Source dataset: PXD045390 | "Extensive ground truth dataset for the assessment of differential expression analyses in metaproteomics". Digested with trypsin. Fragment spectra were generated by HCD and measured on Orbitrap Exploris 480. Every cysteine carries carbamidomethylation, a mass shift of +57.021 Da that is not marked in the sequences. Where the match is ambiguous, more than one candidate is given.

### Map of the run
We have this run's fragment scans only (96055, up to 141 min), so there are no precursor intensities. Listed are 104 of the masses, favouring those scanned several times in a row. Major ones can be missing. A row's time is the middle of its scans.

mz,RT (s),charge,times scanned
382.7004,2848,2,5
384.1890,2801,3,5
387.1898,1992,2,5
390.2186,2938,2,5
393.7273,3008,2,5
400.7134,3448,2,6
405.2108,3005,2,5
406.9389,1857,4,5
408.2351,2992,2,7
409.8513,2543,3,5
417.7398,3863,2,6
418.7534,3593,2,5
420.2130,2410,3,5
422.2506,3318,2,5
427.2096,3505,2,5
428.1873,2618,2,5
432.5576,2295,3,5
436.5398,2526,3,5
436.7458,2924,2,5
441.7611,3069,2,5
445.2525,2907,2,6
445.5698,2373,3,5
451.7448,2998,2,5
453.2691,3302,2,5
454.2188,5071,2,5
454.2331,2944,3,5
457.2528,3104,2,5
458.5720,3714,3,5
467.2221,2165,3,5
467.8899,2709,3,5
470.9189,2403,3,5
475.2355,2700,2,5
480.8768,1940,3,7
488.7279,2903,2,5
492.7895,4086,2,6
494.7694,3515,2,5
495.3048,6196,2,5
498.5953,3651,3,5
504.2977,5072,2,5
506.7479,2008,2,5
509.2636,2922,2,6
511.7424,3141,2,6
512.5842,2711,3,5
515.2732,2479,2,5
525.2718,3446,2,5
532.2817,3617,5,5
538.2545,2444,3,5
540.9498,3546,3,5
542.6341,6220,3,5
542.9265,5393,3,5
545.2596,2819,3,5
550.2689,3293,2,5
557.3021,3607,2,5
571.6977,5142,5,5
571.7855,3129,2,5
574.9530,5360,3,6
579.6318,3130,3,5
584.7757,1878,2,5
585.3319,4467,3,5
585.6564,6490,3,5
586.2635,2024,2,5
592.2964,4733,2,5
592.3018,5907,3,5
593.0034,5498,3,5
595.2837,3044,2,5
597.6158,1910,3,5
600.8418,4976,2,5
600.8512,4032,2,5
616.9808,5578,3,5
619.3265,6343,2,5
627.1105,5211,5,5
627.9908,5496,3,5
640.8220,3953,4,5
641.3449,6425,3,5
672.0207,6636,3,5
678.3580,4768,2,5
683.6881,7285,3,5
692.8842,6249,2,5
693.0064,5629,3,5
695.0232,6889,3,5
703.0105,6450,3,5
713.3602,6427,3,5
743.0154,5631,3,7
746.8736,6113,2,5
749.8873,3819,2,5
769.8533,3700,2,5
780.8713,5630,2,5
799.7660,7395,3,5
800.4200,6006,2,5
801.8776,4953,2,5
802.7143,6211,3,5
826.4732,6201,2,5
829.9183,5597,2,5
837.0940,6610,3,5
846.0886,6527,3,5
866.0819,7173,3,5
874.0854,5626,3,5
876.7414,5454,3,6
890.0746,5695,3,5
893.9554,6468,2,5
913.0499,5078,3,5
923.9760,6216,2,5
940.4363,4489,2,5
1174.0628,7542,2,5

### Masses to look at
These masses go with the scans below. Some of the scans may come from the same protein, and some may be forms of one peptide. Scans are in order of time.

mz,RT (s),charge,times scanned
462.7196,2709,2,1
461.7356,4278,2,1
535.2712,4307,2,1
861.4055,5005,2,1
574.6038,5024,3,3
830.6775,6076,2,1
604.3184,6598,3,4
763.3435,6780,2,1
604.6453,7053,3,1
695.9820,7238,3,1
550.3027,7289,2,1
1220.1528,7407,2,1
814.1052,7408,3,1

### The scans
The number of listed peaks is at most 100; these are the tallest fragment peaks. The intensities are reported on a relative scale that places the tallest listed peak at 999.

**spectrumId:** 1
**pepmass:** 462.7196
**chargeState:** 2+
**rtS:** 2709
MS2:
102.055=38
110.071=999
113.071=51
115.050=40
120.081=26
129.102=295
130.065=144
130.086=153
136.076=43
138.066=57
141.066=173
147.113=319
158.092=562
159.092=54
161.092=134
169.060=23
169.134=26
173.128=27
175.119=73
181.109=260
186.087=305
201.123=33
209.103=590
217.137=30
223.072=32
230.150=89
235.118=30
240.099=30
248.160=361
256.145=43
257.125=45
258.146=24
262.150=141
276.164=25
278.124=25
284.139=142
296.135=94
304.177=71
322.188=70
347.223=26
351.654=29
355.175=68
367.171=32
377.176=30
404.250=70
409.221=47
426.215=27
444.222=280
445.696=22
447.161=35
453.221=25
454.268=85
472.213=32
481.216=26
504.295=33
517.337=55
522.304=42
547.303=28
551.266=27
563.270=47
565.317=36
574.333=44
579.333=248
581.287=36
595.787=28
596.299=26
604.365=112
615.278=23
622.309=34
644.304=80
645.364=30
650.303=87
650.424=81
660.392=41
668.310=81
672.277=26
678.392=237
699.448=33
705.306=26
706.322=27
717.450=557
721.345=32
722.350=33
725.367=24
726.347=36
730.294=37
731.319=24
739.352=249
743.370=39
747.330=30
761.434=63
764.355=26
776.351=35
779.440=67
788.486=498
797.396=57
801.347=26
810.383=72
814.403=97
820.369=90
Candidate sequences:
  NAASHPWAA (prob. 99%)
Matched peaks: 110.071 Imm-H, 158.092 a2, 159.092 Imm-W, 161.092 y2, 169.060 b2-NH3, 186.087 b2, 240.099 b3-NH3, 257.125 b3, 278.124 int(ASH-H2O), 296.135 int(ASH), 355.175 int(PWA), 367.171 int(AASH), 426.215 y4-H2O, 444.222 y4, 453.221 a5, 481.216 b5, 581.287 y5, 650.303 y6-H2O, 668.310 y6, 721.345 y7-H2O, 739.352 y7, 747.330 b7-NH3, 764.355 b7, 810.383 y8
Probable second peptide in the scan: HALSLGVTK/2 at m/z 463.28, with 147.113 y1, 209.103 b2, 248.160 y2, 322.188 b3, 404.250 y4, 409.221 b4, 517.337 y5, 522.304 b5, 604.365 y6, 678.392 b7, 717.450 y7, 779.440 b8, 788.486 y8

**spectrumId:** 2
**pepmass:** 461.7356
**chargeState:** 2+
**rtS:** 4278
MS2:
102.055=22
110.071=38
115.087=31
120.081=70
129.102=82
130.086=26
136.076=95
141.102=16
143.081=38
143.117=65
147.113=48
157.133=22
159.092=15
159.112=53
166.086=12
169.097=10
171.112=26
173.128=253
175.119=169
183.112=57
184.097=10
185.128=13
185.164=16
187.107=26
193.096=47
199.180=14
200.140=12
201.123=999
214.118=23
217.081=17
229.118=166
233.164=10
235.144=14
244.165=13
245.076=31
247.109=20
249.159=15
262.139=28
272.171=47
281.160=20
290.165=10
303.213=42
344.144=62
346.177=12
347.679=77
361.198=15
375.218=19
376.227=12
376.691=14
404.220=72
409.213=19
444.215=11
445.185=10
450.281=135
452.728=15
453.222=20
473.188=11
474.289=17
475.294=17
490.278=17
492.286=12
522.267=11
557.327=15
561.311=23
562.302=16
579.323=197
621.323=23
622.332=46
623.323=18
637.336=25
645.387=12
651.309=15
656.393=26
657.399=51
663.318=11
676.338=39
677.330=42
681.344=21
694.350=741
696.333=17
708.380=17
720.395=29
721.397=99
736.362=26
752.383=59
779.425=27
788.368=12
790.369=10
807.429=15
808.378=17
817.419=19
Candidate sequences:
  DLDEFKR (prob. 99%)
Matched peaks: 102.055 Imm-E, 120.081 Imm-F, 175.119 y1, 201.123 a2, 217.081 int(DE-CO), 229.118 b2, 245.076 int(DE), 281.160 y4-H2O^2, 290.165 y4^2, 303.213 y2, 344.144 b3, 347.679 y5^2, 404.220 y6^2, 450.281 y3, 452.728 precursor-H2O^2, 453.222 precursor-NH3^2, 473.188 b4, 561.311 y4-H2O, 562.302 y4-NH3, 579.323 y4, 676.338 y5-H2O, 694.350 y5, 807.429 y6

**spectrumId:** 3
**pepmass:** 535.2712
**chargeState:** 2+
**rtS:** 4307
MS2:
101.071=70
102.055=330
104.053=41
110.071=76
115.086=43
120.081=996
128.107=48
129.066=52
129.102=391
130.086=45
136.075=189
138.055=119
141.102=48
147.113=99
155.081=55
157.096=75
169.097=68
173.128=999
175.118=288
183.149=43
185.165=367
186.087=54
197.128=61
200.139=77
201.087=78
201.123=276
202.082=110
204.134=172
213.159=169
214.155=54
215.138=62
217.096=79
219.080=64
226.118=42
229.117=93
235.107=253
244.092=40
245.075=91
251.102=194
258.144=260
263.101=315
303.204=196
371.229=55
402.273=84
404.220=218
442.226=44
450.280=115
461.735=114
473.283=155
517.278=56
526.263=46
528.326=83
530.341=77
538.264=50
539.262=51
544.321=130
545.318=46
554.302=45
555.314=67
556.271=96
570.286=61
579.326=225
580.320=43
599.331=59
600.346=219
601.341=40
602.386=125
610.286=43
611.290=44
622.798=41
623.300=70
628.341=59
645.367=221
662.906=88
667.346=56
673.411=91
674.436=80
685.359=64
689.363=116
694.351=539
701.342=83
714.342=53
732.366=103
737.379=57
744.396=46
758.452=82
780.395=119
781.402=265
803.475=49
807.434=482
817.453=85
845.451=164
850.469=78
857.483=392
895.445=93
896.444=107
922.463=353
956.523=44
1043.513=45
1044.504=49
Compared with scan 2, the neutral mass is about 147.07 Da heavier. Shared peaks include that scan's y1, y3, y4, y5, y6 and y6^2.
Candidate sequences:
  FDLDEFKR (prob. 99%)
Matched peaks: 102.055 Imm-E, 120.081 Imm-F, 175.118 y1, 235.107 a2, 263.101 b2, 404.220 y6^2, 450.280 y3, 461.735 y7^2, 526.263 precursor-H2O^2, 579.326 y4, 694.351 y5, 807.434 y6, 922.463 y7
Probable second peptide in the scan: QIAENAGDEASIVVGK/3 at m/z 534.28, with 147.113 y1, 204.134 y2, 303.204 y3, 402.273 y4, 442.226 b4, 556.271 b5, 602.386 y6

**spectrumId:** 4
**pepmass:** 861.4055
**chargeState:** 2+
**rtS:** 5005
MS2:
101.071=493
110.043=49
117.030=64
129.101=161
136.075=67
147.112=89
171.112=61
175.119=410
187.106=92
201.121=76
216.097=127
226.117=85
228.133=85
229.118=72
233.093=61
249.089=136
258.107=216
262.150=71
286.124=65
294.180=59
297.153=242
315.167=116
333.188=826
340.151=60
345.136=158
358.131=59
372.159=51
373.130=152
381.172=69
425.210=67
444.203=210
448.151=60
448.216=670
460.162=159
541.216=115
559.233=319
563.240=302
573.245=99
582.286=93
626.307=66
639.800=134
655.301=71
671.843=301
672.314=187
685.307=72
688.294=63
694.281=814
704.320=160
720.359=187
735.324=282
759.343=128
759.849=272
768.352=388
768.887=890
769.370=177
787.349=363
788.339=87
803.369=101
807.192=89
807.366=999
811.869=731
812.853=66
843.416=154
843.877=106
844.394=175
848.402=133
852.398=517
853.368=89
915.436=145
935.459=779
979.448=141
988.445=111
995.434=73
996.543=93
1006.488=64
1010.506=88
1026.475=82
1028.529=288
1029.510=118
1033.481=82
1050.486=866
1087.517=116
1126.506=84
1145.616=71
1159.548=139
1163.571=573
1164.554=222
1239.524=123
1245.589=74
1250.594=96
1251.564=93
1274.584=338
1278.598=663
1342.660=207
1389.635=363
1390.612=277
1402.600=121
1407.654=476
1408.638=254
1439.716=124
Candidate sequences:
  VSQEDLDKLMDDASR (prob. 99%)
Matched peaks: 101.071 Imm-Q, 175.119 y1, 187.106 b2, 201.121 int(DL-CO), 216.097 int(SQ), 229.118 int(DL), 258.107 int(QE), 262.150 y2, 297.153 b3-H2O, 315.167 b3, 333.188 y3, 444.203 b4, 448.216 y4, 541.216 b5-H2O, 559.233 b5, 563.240 y5, 582.286 y10^2, 639.800 y11^2, 655.301 b6-NH3, 672.314 b6, 694.281 y6, 704.320 y12^2, 759.343 y13-H2O^2, 759.849 y13-NH3^2, 768.352 y13^2, 787.349 b7, 803.369 y14-NH3^2, 807.366 y7, 811.869 y14^2, 852.398 precursor-H2O^2, 915.436 b8, 935.459 y8, 1010.506 b9-H2O, 1028.529 b9, 1033.481 y9-NH3, 1050.486 y9, 1159.548 b10, 1163.571 y10, 1274.584 b11, 1278.598 y11, 1389.635 b12, 1390.612 y12-NH3, 1407.654 y12

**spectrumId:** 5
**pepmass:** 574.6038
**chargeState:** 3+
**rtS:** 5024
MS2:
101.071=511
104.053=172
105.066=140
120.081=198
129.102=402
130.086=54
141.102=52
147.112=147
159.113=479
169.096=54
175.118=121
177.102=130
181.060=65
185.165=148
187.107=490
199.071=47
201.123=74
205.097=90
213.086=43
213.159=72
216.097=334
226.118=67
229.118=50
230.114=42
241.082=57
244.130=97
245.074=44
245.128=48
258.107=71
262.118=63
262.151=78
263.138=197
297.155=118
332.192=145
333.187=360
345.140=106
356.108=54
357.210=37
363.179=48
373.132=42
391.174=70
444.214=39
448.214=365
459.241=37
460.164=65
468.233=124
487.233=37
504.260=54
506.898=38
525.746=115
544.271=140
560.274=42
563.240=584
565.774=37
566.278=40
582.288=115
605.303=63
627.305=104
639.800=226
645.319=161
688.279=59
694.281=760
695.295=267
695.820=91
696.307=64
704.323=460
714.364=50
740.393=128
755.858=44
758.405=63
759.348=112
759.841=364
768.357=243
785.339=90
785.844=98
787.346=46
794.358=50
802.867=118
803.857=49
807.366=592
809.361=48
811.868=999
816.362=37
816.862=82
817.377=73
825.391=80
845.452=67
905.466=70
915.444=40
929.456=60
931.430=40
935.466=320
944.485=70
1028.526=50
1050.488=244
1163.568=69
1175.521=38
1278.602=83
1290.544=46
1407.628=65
The same neutral mass as scan 4, in a different charge state and at about the same time. Shared peaks include that scan's y10, y10^2, y11, y11^2, y12, y12^2, y13^2 and y14^2.
Candidate sequences:
  VSQEDLDKLMDDASR (prob. 99%)
Matched peaks: 101.071 Imm-Q, 104.053 Imm-M, 159.113 a2, 169.096 b2-H2O, 175.118 y1, 187.107 b2, 201.123 int(DL-CO), 216.097 y4-NH3^2, 229.118 int(DL), 230.114 int(QE-CO), 244.130 int(DK), 258.107 int(QE), 262.151 y2, 297.155 b3-H2O, 333.187 y3, 345.140 int(SQE), 357.210 int(LDK), 373.132 int(QED), 448.214 y4, 460.164 int(SQED), 468.233 y8^2, 525.746 y9^2, 563.240 y5, 582.288 y10^2, 639.800 y11^2, 694.281 y6, 704.323 y12^2, 759.348 y13-H2O^2, 759.841 y13-NH3^2, 768.357 y13^2, 787.346 b7, 802.867 y14-H2O^2, 807.366 y7, 811.868 y14^2, 915.444 b8, 935.466 y8, 1028.526 b9, 1050.488 y9, 1163.568 y10, 1278.602 y11, 1407.628 y12

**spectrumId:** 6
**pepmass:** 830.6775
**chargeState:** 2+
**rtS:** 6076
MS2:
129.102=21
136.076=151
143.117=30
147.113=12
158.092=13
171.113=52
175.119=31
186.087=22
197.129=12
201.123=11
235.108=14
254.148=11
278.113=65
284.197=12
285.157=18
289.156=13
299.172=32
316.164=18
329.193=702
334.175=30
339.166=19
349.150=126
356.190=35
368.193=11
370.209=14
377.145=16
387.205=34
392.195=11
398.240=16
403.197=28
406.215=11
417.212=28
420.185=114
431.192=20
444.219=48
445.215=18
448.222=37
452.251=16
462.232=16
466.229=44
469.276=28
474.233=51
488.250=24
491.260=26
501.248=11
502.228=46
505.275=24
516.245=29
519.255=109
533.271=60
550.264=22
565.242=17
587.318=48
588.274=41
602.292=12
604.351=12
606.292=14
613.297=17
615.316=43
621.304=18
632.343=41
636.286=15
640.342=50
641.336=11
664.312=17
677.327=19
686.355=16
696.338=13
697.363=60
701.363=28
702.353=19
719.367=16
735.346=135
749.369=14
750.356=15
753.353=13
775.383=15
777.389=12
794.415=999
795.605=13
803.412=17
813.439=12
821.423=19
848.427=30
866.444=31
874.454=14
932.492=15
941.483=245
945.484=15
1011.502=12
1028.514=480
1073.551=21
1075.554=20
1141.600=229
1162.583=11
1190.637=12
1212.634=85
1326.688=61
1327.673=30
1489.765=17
Candidate sequences: no peptide assigned
A peptide near this m/z would explain some peaks: VAYNALSFPGPVDPGR/2 at m/z 830.43, with 171.113 b2, 175.119 y1, 329.193 y3, 334.175 b3, 444.219 y4, 448.222 b4, 519.255 b5, 632.343 b6, 640.342 y6, 697.363 y7, 719.367 b7, 794.415 y8, 866.444 b8, 941.483 y9, 1028.514 y10, 1141.600 y11, 1212.634 y12, 1326.688 y13

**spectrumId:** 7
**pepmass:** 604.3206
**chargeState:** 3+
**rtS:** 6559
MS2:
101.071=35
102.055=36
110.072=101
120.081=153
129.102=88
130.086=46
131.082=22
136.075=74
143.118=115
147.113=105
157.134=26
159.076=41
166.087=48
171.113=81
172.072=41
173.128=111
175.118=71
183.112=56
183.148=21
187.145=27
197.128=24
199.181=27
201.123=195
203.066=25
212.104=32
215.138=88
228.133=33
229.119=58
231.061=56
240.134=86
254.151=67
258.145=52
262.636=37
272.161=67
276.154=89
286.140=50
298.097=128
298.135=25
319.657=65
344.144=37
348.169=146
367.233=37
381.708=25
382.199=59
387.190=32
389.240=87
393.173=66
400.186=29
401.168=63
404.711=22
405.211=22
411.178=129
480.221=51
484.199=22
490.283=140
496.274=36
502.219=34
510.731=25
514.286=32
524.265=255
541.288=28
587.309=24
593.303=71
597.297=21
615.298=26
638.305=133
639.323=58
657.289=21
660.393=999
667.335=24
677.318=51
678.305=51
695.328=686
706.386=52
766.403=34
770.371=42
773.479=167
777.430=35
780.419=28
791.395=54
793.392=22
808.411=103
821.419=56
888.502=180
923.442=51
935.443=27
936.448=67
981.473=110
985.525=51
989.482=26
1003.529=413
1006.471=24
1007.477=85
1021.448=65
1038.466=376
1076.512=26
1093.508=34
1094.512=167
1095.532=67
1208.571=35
Candidate sequences:
  HCLLNGLDDIGLTLEK (prob. 99%)
Matched peaks: 102.055 Imm-E, 110.072 Imm-H, 129.102 y1-H2O, 130.086 y1-NH3, 143.118 int(GL-CO), 147.113 y1, 171.113 int(GL), 172.072 int(NG), 187.145 int(LT-CO), 197.128 int(LT-H2O), 201.123 int(LD-CO), 203.066 int(DD-CO), 215.138 int(LT), 228.133 int(LN), 229.119 int(LD), 231.061 int(DD), 254.151 int(GLT-H2O), 258.145 y2-H2O, 262.636 b4^2, 272.161 int(GLT), 276.154 y2, 286.140 int(GLD), 298.097 b2, 319.657 b5^2, 344.144 int(LDD), 348.169 b6^2, 389.240 y3, 393.173 b3-H2O, 401.168 int(GLDD), 404.711 b7^2, 405.211 b7^2 M+1, 411.178 b3, 490.283 y4, 510.731 b9-H2O^2, 524.265 b4, 638.305 b5, 660.393 y6, 667.335 a6, 677.318 b6-H2O, 678.305 b6-NH3, 695.328 b6, 773.479 y7, 780.419 a7, 808.411 b7, 888.502 y8, 923.442 b8, 985.525 y9-H2O, 1003.529 y9, 1021.448 b9-NH3, 1038.466 b9, 1208.571 b11

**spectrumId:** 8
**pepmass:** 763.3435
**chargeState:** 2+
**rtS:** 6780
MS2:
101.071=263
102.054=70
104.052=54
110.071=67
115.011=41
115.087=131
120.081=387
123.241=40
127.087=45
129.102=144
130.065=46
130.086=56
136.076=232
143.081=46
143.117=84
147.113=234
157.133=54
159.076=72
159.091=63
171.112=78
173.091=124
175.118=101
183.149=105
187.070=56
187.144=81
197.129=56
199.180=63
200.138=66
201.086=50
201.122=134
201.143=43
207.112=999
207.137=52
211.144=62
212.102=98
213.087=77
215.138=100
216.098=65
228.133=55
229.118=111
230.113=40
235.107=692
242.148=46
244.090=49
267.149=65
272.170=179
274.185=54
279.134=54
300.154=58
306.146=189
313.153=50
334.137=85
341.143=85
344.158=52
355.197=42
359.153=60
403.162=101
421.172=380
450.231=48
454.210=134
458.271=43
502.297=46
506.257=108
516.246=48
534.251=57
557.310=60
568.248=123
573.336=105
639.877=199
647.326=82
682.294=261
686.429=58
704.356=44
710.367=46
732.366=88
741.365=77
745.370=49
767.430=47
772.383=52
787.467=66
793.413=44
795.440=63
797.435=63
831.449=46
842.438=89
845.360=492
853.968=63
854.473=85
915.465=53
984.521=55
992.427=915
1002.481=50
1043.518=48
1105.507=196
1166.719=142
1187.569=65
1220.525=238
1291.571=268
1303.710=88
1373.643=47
Candidate sequences:
  SFADIFYNNCFK (prob. 99%)
Matched peaks: 120.081 Imm-F, 129.102 y1-H2O, 130.086 y1-NH3, 136.076 Imm-Y, 147.113 y1, 159.076 int(AD-CO), 187.070 int(AD), 201.122 int(DI-CO), 207.112 a2, 229.118 int(DI), 235.107 b2, 300.154 int(ADI), 306.146 b3, 334.137 int(FAD), 403.162 b4-H2O, 421.172 b4, 454.210 y3, 506.257 a5, 516.246 b5-H2O, 534.251 b5, 568.248 y4, 682.294 y5, 845.360 y6, 992.427 y7, 1105.507 y8, 1220.525 y9, 1291.571 y10

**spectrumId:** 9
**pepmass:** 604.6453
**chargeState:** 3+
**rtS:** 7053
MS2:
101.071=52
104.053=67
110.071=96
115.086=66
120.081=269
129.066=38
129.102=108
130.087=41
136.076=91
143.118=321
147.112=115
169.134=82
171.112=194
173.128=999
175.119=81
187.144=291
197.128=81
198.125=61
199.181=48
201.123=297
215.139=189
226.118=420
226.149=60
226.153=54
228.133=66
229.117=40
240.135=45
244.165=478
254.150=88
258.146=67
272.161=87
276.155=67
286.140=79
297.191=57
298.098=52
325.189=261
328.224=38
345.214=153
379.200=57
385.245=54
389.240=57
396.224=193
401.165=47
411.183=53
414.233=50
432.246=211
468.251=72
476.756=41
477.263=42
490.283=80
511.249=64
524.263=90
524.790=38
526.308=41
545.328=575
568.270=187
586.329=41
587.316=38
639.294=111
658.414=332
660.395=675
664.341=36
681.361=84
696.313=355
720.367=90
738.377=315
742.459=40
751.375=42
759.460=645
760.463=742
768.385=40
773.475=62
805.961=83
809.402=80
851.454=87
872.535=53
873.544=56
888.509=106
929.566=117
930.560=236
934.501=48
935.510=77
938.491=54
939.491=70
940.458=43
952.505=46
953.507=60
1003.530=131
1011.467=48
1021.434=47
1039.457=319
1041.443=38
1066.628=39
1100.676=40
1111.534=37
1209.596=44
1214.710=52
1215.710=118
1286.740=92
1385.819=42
Against scan 7, the neutral mass is about 0.97 Da heavier. The peaks in common include scan 7's y1, y2, y3, y4, y6, y7, y8 and y9. Shifted by that mass: that scan's b5 to 639.294, b6 to 696.313, b7 to 809.402, b9 to 1039.457.
Candidate sequences:
  HCLLN[+0.9840]GLDDIGLTLEK (prob. 99%)
Matched peaks: 110.071 Imm-H, 129.102 y1-H2O, 130.087 y1-NH3, 147.112 y1, 258.146 y2-H2O, 276.155 y2, 298.098 b2, 389.240 y3, 411.183 b3, 490.283 y4, 524.263 b4, 587.316 y11^2, 639.294 b5, 660.395 y6, 696.313 b6, 773.475 y7, 809.402 b7, 888.509 y8, 1003.530 y9, 1021.434 b9-H2O, 1039.457 b9

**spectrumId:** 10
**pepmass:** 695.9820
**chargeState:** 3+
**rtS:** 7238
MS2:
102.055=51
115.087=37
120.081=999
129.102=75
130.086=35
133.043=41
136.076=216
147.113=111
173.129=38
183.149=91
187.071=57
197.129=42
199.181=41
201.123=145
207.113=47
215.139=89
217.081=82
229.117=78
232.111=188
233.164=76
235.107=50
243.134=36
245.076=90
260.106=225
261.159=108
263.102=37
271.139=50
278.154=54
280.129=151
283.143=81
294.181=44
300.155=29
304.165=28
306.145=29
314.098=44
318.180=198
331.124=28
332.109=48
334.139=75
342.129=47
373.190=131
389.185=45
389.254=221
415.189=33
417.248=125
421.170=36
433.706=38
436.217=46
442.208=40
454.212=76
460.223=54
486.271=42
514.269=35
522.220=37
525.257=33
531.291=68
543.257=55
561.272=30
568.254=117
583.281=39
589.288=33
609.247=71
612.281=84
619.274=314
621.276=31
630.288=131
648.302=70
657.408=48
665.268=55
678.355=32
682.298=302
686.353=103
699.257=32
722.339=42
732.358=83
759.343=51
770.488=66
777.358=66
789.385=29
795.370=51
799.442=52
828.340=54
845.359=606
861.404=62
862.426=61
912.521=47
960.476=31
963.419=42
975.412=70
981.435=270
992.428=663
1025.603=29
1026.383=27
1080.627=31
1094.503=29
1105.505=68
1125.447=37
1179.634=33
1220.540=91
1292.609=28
Relative to scan 8, this peptide measures about 560.25 Da heavier. Shared peaks include scan 8's y1, y3, y4, y5, y6, y7, y8 and y9. Moved by the same mass: that scan's b2 to 795.370 (b7 here), b4 to 981.435 (b9 here).
Candidate sequences:
  CVISTSFADIFYNNCFK (prob. 99%)
Matched peaks: 120.081 Imm-F, 129.102 y1-H2O, 130.086 y1-NH3, 133.043 a1, 136.076 Imm-Y, 147.113 y1, 173.129 int(IS-CO), 187.071 int(AD), 201.123 int(IS), 207.113 int(SF-CO), 229.117 int(DI), 232.111 a2, 233.164 int(IF-CO), 235.107 int(SF), 260.106 b2, 261.159 int(IF), 294.181 y2, 300.155 int(ADI), 306.145 int(SFA), 334.139 int(FAD), 373.190 b3, 421.170 int(SFAD), 442.208 b4-H2O, 454.212 y3, 460.223 b4, 543.257 b5-H2O, 561.272 b5, 568.254 y4, 630.288 b6-H2O, 648.302 b6, 665.268 y5-NH3, 682.298 y5, 777.358 b7-H2O, 795.370 b7, 828.340 y6-NH3, 845.359 y6, 963.419 b9-H2O, 981.435 b9, 992.428 y7, 1105.505 y8, 1220.540 y9

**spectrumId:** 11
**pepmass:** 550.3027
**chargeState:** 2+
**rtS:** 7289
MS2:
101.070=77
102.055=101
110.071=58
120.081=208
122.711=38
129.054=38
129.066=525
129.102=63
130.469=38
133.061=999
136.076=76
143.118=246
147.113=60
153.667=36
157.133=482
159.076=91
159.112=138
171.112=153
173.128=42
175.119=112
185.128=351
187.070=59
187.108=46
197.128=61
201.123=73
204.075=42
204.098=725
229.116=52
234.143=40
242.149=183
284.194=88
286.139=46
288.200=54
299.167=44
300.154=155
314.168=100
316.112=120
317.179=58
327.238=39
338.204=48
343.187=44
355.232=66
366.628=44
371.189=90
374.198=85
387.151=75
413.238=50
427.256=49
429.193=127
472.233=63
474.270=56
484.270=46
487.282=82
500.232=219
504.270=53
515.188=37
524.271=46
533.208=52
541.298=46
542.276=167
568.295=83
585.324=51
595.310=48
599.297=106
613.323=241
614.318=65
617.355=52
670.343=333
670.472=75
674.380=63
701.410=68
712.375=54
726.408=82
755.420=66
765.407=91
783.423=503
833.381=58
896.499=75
Candidate sequences:
  ALDAELLGIAGG (prob. 99%)
Matched peaks: 101.070 int(AG-CO), 102.055 Imm-E, 129.066 int(AG), 133.061 y2, 143.118 int(LG-CO), 157.133 a2, 159.076 int(DA-CO), 171.112 int(LG), 185.128 b2, 187.070 int(DA), 201.123 int(LD-CO), 204.098 y3, 229.116 int(LD), 242.149 int(GIA), 284.194 int(LLG), 300.154 b3, 314.168 int(AEL), 316.112 int(DAE), 317.179 y4, 355.232 int(LGIA), 371.189 b4, 374.198 y5, 413.238 int(ELLG), 429.193 int(LDAE), 487.282 y6, 500.232 b5, 541.298 precursor-H2O^2, 585.324 a6, 595.310 b6-H2O, 613.323 b6, 726.408 b7, 755.420 a8, 765.407 b8-H2O, 783.423 b8, 896.499 b9

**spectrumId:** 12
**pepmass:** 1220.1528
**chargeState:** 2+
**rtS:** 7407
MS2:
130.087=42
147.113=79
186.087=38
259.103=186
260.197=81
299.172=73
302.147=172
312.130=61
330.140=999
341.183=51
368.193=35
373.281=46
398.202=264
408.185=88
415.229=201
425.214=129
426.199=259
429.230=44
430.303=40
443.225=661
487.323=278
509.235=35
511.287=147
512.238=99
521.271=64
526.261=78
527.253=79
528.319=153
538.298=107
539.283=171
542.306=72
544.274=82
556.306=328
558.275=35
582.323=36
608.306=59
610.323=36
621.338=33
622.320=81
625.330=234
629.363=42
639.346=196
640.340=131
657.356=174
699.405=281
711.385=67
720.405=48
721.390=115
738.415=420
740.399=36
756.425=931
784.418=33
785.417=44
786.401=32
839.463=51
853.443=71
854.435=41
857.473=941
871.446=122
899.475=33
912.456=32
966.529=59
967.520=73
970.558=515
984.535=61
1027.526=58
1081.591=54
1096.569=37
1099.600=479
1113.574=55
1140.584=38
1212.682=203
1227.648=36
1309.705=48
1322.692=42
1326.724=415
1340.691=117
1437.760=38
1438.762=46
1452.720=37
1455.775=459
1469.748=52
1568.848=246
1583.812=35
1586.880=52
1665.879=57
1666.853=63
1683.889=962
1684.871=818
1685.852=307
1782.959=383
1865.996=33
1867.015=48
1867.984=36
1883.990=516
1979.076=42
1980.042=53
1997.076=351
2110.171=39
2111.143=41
Candidate sequences:
  GSNAILTVDLENLEITGPDGGLIK (prob. 99%)
Matched peaks: 130.087 y1-NH3, 147.113 y1, 186.087 int(NA), 259.103 b3, 260.197 y2, 299.172 int(NAI), 302.147 a4, 312.130 b4-H2O, 330.140 b4, 373.281 y3, 415.229 a5, 425.214 b5-H2O, 426.199 b5-NH3, 430.303 y4, 443.225 b5, 487.323 y5, 538.298 b6-H2O, 539.283 b6-NH3, 556.306 b6, 629.363 a7, 639.346 b7-H2O, 657.356 b7, 699.405 y7, 738.415 b8-H2O, 756.425 b8, 839.463 y9-H2O, 853.443 b9-H2O, 857.473 y9, 871.446 b9, 966.529 b10-H2O, 970.558 y10, 984.535 b10, 1081.591 y11-H2O, 1099.600 y11, 1113.574 b11, 1212.682 y12, 1309.705 y13-NH3, 1322.692 b13-H2O, 1326.724 y13, 1437.760 y14-H2O, 1438.762 y14-H2O M+1, 1452.720 b14-NH3, 1455.775 y14, 1469.748 b14, 1568.848 y15, 1665.879 b16-H2O, 1666.853 b16-NH3, 1683.889 b16, 1782.959 y17, 1865.996 y18-H2O, 1867.015 y18-H2O M+1, 1883.990 y18, 1979.076 y19-H2O, 1980.042 y19-NH3, 1997.076 y19, 2110.171 y20

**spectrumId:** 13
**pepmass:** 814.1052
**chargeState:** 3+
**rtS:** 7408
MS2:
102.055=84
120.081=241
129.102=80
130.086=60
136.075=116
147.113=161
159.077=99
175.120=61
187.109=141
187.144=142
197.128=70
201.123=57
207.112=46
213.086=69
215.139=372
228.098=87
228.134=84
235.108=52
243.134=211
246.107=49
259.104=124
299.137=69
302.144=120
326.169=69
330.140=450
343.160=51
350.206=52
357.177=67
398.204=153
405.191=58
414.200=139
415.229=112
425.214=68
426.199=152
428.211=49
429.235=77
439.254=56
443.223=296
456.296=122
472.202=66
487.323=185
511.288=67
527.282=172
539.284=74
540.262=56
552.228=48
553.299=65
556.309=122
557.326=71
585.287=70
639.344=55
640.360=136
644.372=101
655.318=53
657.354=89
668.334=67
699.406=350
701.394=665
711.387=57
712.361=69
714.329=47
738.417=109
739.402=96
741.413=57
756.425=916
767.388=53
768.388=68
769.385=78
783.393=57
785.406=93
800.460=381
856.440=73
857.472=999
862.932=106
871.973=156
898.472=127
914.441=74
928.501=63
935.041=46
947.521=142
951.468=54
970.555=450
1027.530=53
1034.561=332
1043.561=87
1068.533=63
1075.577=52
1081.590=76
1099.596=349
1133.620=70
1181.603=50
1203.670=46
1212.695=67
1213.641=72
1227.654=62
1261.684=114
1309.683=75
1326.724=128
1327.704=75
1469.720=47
Candidate sequences:
  GSNAILTVDLENLEITGPDGGLIK selected as M+1 (prob. 98%)
Matched peaks: 102.055 Imm-E, 129.102 y1-H2O, 130.086 y1-NH3, 147.113 y1, 159.077 int(TG), 187.144 y3^2, 197.128 int(LT-H2O), 201.123 int(TV), 213.086 int(PD), 215.139 int(LT), 228.134 int(NL), 243.134 int(LE), 259.104 b3, 302.144 a4, 330.140 b4, 343.160 int(DGGL), 350.206 y7^2, 357.177 int(LEN), 415.229 a5, 425.214 b5-H2O, 426.199 b5-NH3, 429.235 y9^2, 443.223 b5, 472.202 int(DLEN), 487.323 y5, 539.284 b6-NH3, 553.299 int(PDGGLI), 556.309 b6, 639.344 b7-H2O, 657.354 b7, 699.406 y7, 738.417 b8-H2O, 739.402 b8-NH3, 756.425 b8, 857.472 y9, 970.555 y10, 1081.590 y11-H2O, 1099.596 y11, 1326.724 y13

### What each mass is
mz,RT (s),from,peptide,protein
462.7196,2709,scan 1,NAASHPWAA,leuD
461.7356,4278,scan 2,DLDEFKR,leuD
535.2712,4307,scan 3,FDLDEFKR,leuD
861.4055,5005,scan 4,VSQEDLDKLMDDASR,leuD
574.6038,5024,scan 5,VSQEDLDKLMDDASR,leuD
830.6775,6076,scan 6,unknown,-
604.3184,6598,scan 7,HCLLNGLDDIGLTLEK,leuD
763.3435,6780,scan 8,SFADIFYNNCFK,leuD
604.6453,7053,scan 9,HCLLN[+0.9840]GLDDIGLTLEK,leuD
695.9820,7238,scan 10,CVISTSFADIFYNNCFK,leuD
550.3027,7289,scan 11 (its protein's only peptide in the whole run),ALDAELLGIAGG,Transmembrane protein (Q1MKB9) (rests on one peptide)
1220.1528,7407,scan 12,GSNAILTVDLENLEITGPDGGLIK,leuD
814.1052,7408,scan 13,GSNAILTVDLENLEITGPDGGLIK selected as M+1,leuD

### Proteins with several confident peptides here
- Scans 1, 2, 3, 4, 5, 7, 8, 9, 10, 12 and 13: 8 peptides of 3-isopropylmalate dehydratase small subunit (leuD, Q1MA52, Rhizobium johnstonii). These scans cover residues 97-113, 121-183 and 194-202 of its 202 residues.